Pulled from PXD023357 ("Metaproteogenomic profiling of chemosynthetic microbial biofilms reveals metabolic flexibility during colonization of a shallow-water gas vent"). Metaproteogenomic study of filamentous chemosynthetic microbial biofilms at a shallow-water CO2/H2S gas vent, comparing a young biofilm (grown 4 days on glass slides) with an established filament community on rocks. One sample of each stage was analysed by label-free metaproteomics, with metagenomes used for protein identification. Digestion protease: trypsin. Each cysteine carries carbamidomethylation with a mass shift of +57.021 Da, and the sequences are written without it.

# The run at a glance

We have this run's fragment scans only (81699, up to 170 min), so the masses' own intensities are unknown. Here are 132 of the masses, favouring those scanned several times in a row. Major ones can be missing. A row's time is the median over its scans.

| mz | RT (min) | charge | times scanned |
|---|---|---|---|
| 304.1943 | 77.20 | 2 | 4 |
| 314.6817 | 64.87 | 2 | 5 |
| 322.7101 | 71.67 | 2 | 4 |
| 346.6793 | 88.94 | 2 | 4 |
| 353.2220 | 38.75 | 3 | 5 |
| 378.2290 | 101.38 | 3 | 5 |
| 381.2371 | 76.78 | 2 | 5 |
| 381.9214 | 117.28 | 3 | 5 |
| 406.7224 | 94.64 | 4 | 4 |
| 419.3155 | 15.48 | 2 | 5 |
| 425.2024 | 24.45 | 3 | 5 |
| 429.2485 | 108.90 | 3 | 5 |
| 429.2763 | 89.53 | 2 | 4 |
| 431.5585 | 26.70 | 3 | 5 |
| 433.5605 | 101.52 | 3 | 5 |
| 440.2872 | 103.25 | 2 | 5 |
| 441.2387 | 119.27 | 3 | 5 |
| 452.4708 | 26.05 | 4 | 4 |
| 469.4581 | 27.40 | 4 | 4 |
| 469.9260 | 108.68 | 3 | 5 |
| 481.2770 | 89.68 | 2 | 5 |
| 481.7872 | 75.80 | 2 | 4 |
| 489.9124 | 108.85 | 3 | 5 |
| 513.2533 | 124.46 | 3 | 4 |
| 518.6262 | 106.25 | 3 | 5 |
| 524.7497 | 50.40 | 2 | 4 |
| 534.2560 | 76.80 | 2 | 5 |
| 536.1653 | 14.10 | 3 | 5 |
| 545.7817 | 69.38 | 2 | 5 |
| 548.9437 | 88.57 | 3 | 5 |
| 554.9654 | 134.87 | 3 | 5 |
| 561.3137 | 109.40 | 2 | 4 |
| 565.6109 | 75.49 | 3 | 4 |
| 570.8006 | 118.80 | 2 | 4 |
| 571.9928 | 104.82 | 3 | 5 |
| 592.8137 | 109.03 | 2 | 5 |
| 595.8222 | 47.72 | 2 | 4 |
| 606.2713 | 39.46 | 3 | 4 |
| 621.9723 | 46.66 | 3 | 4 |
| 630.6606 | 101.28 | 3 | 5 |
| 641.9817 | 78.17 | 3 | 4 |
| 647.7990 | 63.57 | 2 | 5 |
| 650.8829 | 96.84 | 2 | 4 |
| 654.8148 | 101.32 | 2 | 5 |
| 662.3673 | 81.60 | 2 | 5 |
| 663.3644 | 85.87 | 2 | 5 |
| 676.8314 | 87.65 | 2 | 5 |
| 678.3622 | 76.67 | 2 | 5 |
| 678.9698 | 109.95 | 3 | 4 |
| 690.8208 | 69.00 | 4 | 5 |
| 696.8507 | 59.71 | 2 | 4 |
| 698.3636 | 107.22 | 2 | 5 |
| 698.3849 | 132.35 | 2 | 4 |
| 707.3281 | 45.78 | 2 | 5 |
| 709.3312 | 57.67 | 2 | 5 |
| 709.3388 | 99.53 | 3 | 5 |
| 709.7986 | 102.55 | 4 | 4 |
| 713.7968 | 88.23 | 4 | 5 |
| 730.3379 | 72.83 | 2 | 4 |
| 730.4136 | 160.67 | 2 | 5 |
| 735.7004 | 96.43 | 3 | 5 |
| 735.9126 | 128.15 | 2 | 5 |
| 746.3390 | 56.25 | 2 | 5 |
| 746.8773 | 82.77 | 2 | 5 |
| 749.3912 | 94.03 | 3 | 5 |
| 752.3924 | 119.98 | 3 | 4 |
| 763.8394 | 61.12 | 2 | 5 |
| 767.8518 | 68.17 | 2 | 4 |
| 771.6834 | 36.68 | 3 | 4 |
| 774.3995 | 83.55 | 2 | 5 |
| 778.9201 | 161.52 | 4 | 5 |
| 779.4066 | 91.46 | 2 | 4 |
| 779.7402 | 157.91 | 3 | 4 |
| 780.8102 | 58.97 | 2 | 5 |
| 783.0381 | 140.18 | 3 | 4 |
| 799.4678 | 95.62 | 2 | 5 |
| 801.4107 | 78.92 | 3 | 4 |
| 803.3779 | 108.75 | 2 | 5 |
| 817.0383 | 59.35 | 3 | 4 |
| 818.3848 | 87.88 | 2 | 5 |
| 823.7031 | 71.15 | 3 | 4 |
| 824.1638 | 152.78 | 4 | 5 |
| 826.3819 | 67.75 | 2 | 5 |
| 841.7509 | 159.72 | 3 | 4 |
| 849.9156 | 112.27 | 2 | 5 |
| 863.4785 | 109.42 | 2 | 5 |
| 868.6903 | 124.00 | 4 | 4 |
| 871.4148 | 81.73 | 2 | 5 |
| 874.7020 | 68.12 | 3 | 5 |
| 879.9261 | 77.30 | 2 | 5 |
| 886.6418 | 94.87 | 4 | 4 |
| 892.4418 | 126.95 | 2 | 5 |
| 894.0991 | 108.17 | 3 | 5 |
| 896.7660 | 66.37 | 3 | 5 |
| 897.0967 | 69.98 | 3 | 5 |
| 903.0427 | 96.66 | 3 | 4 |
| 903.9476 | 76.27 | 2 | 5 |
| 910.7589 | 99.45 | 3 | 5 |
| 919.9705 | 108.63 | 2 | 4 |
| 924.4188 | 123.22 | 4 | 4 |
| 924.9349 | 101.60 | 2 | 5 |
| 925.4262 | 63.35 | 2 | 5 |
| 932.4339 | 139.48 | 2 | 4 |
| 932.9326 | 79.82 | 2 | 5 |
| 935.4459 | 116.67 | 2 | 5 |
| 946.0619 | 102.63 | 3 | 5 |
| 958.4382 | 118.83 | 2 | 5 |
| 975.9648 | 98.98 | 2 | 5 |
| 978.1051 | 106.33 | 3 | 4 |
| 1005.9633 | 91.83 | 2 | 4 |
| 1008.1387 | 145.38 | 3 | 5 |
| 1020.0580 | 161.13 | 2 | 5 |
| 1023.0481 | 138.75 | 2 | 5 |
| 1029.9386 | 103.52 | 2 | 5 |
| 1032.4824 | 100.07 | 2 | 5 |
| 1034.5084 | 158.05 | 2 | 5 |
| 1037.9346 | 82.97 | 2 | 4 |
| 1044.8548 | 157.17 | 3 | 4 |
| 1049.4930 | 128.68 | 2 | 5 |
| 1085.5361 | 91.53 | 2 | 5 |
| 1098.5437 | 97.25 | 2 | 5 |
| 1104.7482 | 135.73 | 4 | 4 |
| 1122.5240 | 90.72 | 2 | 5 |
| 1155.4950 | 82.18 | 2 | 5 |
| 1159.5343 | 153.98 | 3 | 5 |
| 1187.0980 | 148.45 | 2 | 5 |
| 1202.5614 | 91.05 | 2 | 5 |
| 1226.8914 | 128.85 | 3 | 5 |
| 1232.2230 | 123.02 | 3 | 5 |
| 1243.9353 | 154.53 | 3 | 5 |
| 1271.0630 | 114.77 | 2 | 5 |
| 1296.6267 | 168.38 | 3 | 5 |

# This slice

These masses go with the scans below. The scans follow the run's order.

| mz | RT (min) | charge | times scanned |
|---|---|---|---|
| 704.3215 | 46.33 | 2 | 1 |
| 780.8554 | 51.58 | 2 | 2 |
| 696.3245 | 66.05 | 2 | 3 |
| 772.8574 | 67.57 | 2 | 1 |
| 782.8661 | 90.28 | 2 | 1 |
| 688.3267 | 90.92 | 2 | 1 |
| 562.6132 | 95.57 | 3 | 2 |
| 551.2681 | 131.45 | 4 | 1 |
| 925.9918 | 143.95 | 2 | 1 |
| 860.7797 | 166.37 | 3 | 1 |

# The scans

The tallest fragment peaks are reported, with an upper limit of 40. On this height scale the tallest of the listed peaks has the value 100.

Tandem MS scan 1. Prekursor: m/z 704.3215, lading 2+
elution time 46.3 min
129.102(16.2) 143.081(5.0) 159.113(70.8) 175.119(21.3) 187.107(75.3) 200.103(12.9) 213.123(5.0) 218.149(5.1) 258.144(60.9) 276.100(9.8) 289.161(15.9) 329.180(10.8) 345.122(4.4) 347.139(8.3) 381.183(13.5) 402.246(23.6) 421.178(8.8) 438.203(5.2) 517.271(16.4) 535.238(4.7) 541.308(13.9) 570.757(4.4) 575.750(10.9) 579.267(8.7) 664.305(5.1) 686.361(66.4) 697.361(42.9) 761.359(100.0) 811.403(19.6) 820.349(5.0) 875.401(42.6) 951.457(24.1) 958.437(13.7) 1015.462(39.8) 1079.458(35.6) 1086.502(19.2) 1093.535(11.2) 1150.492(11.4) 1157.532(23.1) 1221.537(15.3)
Best candidate: SVAAGM[+15.9949]NPM[+15.9949]DLNR
Conf.: 99%
Alternatives: nothing close
Assignments:
mz,ion
143.08,internal AA
159.11,a2
175.12,y1
187.11,b2
200.10,internal AAG
258.14,b3
276.10,internal AGM[+15.9949]
289.16,y2
329.18,b4
347.14,internal AAGM[+15.9949]
381.18,y6++
402.25,y3
438.20,y7++
517.27,y4
575.75,y10++
664.31,y5
697.36,y6-CH4SO
761.36,y6
811.40,y7-CH4SO
875.40,y7
958.44,y8-CH4SO
1015.46,y9-CH4SO
1079.46,y9
1086.50,y10-CH4SO
1150.49,y10
1157.53,y11-CH4SO
1221.54,y11

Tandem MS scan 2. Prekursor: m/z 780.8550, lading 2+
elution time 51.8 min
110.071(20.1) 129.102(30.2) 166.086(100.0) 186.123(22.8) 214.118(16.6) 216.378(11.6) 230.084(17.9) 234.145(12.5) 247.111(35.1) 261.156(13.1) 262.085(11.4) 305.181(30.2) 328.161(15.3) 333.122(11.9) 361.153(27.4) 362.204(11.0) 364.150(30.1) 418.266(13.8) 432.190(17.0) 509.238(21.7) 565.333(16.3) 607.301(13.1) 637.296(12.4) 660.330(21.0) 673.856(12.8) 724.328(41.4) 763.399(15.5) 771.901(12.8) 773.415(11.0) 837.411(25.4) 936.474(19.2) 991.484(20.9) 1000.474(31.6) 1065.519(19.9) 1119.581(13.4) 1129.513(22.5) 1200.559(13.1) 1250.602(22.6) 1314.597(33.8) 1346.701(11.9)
Best candidate: VM[+15.9949]NAEYLSQTM[+15.9949]NK
Conf.: 99%
Alternatives: nothing close
Assignments:
mz,ion
129.10,y1-H2O
247.11,b2
261.16,y2
333.12,internal M[+15.9949]NA
361.15,b3
364.15,internal AEY
432.19,b4
509.24,y4
637.30,y5
660.33,y6-CH4SO
724.33,y6
773.42,y7-CH4SO
837.41,y7
936.47,y8-CH4SO
1000.47,y8
1065.52,y9-CH4SO
1129.51,y9
1200.56,y10
1250.60,y11-CH4SO
1314.60,y11

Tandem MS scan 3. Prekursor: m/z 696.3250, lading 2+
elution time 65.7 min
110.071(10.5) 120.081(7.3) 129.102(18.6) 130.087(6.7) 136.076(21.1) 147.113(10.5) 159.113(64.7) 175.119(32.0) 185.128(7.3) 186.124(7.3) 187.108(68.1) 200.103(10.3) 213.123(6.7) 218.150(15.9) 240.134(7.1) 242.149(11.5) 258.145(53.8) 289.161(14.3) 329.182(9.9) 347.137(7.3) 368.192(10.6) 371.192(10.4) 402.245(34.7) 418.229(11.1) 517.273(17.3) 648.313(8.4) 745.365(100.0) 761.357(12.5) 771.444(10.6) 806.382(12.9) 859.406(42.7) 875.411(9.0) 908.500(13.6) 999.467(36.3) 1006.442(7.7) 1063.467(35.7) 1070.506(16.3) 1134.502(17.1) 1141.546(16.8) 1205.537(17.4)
Against scan 1, the neutral mass is about 15.99 Da lighter. The peaks in common include that scan's b2, b3, b4, y1, y2, y3 and y4. Shifted by that mass: that scan's y5 to 648.31, y6 to 745.37, y7 to 859.41, y9 to 1063.47, y10 to 1134.50.
Best candidate: SVAAGM[+15.9949]NPMDLNR
Conf.: 99%
Alternatives: nothing close
Assignments:
mz,ion
159.11,a2
175.12,y1
187.11,b2
200.10,internal AAG
240.13,b3-H2O
242.15,internal VAA
258.15,b3
289.16,y2
329.18,b4
347.14,internal AAGM[+15.9949]
368.19,b5-H2O
402.25,y3
517.27,y4
648.31,y5
745.37,y6
859.41,y7
999.47,y9-CH4SO
1006.44,y8
1063.47,y9
1070.51,y10-CH4SO
1134.50,y10
1141.55,y11-CH4SO
1205.54,y11

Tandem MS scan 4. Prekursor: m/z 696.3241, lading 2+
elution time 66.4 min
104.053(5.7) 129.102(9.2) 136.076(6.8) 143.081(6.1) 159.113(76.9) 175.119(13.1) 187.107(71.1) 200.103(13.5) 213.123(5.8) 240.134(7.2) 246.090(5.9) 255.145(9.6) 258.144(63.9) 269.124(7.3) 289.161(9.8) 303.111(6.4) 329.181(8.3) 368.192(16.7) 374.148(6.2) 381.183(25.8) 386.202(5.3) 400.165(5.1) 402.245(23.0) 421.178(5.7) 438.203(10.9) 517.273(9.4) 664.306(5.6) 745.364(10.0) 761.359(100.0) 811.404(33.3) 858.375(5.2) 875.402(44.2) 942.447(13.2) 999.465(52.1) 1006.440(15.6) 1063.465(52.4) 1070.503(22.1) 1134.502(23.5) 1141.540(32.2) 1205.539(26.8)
Same precursor as scan 3. A modification may sit on another residue here, which would move the fragments between the two sites. Shared peaks include that scan's y1, y2, y3, y4, y8, y9, y10 and y11.
Best candidate: SVAAGMNPM[+15.9949]DLNR
Conf.: 99%
Alternatives: nothing close
Assignments:
mz,ion
104.05,immonium M
143.08,internal AA
159.11,a2
175.12,y1
187.11,b2
200.10,internal AAG
240.13,b3-H2O
246.09,internal MN
258.14,b3
289.16,y2
303.11,internal GMN
329.18,b4
368.19,b5-H2O
374.15,internal AGMN
381.18,y6++
386.20,b5
400.17,internal GMNP
402.25,y3
438.20,y7++
517.27,y4
664.31,y5
761.36,y6
811.40,y7-CH4SO
858.38,y7-NH3
875.40,y7
942.45,y8-CH4SO
999.47,y9-CH4SO
1006.44,y8
1063.47,y9
1070.50,y10-CH4SO
1134.50,y10
1141.54,y11-CH4SO
1205.54,y11

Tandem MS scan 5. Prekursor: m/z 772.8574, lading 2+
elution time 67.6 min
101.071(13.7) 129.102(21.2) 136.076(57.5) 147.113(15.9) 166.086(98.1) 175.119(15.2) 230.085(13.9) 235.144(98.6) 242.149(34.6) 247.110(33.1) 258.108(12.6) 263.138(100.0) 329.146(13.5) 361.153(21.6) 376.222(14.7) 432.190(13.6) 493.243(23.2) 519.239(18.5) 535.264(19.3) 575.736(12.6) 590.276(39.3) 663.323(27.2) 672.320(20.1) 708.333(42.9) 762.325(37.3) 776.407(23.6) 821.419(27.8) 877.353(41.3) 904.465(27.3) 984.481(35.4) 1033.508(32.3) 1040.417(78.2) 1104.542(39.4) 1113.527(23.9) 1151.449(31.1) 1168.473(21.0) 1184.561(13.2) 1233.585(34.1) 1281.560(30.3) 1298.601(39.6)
Against scan 2, the neutral mass is about 16.00 Da lighter. The peaks in common include that scan's b2, b3 and b4. Shifted by that mass: that scan's y4 to 493.24, y6 to 708.33, y7 to 821.42, y8 to 984.48, y9 to 1113.53.
Best candidate: VM[+15.9949]NAEYLSQTMNK
Conf.: 99%
Alternatives: nothing close
Assignments:
mz,ion
101.07,immonium Q
129.10,y1-H2O
136.08,immonium Y
147.11,y1
247.11,b2
361.15,b3
432.19,b4
493.24,y4
708.33,y6
821.42,y7
984.48,y8
1113.53,y9
1184.56,y10
1298.60,y11

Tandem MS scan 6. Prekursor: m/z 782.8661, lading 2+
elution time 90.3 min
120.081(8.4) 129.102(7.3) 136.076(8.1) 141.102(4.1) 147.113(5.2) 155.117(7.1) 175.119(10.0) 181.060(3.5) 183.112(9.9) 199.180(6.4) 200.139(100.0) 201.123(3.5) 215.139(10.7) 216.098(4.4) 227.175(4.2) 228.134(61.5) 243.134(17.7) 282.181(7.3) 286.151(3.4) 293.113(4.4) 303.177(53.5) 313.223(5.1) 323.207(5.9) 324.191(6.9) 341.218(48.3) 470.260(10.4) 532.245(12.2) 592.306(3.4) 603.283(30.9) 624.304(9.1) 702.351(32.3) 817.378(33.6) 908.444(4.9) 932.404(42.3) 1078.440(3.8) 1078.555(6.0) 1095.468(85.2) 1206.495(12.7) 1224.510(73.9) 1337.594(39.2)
Best candidate: NLLEYDDVANDQR
Conf.: 99%
Alternatives: nothing close
Assignments:
mz,ion
136.08,immonium Y
175.12,y1
199.18,internal LL-CO
200.14,a2
215.14,internal LE-CO
227.18,internal LL
228.13,b2
243.13,internal LE
286.15,y2-NH3
293.11,internal EY
303.18,y2
313.22,a3
323.21,b3-H2O
324.19,b3-NH3
341.22,b3
470.26,b4
532.25,y4
603.28,y5
702.35,y6
817.38,y7
932.40,y8
1078.44,y9-NH3
1095.47,y9
1206.50,y10-H2O
1224.51,y10
1337.59,y11

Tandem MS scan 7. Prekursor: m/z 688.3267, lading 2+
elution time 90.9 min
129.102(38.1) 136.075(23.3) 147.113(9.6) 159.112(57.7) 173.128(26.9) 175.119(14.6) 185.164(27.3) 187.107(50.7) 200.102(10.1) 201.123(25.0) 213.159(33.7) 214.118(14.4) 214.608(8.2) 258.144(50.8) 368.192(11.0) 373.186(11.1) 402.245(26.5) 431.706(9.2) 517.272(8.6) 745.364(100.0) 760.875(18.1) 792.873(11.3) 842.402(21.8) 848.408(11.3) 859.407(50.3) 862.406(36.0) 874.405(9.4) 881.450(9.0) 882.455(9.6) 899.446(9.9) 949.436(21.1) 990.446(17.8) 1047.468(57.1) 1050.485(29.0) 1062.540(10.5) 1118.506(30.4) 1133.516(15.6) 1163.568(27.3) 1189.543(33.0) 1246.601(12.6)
Relative to scan 4, this peptide measures about 15.99 Da lighter. Shared peaks include scan 4's b2, b3, y1, y3 and y4. Shifted by that mass, divided by the ion's charge: that scan's y6 to 745.36, y6++ to 373.19, y7 to 859.41, y8 to 990.45, y9 to 1047.47.
Best candidate: SVAAGMNPMDLNR
Conf.: 99%
Alternatives: nothing close
Assignments:
mz,ion
159.11,a2
175.12,y1
187.11,b2
200.10,internal AAG
258.14,b3
368.19,b5-H2O
373.19,y6++
402.25,y3
517.27,y4
745.36,y6
859.41,y7
990.45,y8
1047.47,y9
1118.51,y10
1189.54,y11

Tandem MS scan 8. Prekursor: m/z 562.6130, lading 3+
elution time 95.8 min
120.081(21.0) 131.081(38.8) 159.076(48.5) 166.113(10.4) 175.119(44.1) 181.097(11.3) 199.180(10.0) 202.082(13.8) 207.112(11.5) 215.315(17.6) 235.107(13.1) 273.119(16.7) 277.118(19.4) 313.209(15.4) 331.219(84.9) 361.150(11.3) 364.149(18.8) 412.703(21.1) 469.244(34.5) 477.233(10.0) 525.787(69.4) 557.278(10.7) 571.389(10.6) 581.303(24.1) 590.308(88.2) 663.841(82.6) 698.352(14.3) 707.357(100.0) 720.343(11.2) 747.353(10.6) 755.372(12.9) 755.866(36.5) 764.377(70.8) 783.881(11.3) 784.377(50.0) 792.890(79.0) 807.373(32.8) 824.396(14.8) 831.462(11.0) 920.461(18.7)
Best candidate: TGNTFDIISYGADRR
Conf.: 99%
Alternatives: nothing close
Assignments:
mz,ion
120.08,immonium F
131.08,a2
159.08,b2
166.11,y2++
175.12,y1
273.12,b3
313.21,y2-H2O
331.22,y2
364.15,internal TFD
412.70,y7++
469.24,y8++
477.23,internal TFDI
525.79,y9++
557.28,y5-NH3
698.35,y12-H2O++
707.36,y12++
720.34,y6-NH3
747.35,b14-H2O++
755.37,y13-H2O++
755.87,y13-NH3++
764.38,y13++
783.88,y14-H2O++
784.38,y14-NH3++
792.89,y14++
807.37,y7-NH3
824.40,y7
920.46,y8-NH3

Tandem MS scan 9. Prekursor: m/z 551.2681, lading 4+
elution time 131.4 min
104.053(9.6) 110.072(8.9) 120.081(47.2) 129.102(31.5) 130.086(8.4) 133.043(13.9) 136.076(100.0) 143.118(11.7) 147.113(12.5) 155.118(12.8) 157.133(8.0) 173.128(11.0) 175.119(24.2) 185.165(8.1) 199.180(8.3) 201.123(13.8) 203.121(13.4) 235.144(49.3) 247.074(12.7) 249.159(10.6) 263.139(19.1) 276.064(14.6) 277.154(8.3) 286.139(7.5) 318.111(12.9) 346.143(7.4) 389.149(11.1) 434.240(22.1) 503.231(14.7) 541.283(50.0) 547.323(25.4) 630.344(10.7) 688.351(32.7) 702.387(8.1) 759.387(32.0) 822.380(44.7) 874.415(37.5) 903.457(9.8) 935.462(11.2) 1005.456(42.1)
Best candidate: KYAALCDIFVM[+15.9949]DAFGTAHR
Conf.: 99%
Alternatives: nothing close
Assignments:
mz,ion
104.05,immonium M
110.07,immonium H
120.08,immonium F
133.04,immonium C(cam)
136.08,immonium Y
175.12,y1
276.06,internal CD
389.15,internal LCD
434.24,b4
541.28,y5
547.32,b5
688.35,y6
759.39,y7
822.38,b7
874.42,y8
935.46,b8
1005.46,b18-H2O++

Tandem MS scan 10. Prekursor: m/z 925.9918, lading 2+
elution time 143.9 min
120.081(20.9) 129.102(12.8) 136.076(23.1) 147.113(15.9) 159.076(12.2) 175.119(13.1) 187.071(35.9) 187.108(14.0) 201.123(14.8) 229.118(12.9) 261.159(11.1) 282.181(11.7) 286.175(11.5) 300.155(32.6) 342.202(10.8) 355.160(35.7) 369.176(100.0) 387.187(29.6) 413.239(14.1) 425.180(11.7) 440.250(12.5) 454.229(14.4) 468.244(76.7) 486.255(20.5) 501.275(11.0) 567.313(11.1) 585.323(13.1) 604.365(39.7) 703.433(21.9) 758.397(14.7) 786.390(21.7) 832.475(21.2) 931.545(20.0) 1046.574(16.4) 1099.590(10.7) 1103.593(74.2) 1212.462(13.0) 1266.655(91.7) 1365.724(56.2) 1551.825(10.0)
Best candidate: DALSVVYGDVEVGSTLVK
Conf.: 99%
Alternatives: nothing close
Assignments:
mz,ion
129.10,y1-H2O
136.08,immonium Y
147.11,y1
159.08,a2
187.07,b2
187.11,internal SV
201.12,internal LS
229.12,internal VE
286.18,internal SVV
300.16,b3
369.18,b4-H2O
387.19,b4
468.24,b5-H2O
486.26,b5
567.31,b6-H2O
585.32,b6
604.37,y6
703.43,y7
832.48,y8
931.55,y9
1046.57,y10
1103.59,y11
1266.66,y12
1365.72,y13
1551.83,y15

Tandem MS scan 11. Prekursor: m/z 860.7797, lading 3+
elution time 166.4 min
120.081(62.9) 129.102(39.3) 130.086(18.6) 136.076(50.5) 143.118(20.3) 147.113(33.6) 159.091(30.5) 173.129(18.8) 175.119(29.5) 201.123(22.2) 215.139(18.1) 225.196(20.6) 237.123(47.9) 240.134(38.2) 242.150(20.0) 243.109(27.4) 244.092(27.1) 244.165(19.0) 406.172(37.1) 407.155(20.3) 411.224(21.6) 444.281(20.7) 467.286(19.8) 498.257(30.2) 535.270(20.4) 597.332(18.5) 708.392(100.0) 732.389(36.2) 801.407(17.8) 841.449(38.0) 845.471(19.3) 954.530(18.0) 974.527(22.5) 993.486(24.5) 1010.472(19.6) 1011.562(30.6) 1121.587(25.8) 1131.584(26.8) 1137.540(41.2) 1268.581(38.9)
Best candidate: NKYVPVGPM[+15.9949]DIDLFELSLDEIR via the M+1 peak
Conf.: 55%
Alternatives: something else [45%]
Assignments:
mz,ion
120.08,immonium F
136.08,immonium Y
175.12,y1
732.39,y6
845.47,y7
974.53,y8
1121.59,y9
1137.54,b20-H2O++

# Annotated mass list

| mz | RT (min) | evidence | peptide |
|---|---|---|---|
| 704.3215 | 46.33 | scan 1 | SVAAGM[+15.9949]NPM[+15.9949]DLNR |
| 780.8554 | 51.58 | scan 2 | VM[+15.9949]NAEYLSQTM[+15.9949]NK |
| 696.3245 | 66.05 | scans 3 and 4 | SVAAGMNPM[+15.9949]DLNR |
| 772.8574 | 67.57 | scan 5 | VM[+15.9949]NAEYLSQTMNK |
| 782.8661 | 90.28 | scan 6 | NLLEYDDVANDQR |
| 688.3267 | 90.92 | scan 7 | SVAAGMNPMDLNR |
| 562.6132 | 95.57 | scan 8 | TGNTFDIISYGADRR |
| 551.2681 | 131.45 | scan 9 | KYAALCDIFVM[+15.9949]DAFGTAHR |
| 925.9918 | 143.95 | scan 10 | DALSVVYGDVEVGSTLVK |
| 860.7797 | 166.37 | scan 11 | NKYVPVGPM[+15.9949]DIDLFELSLDEIR via the M+1 peak (uncertain) |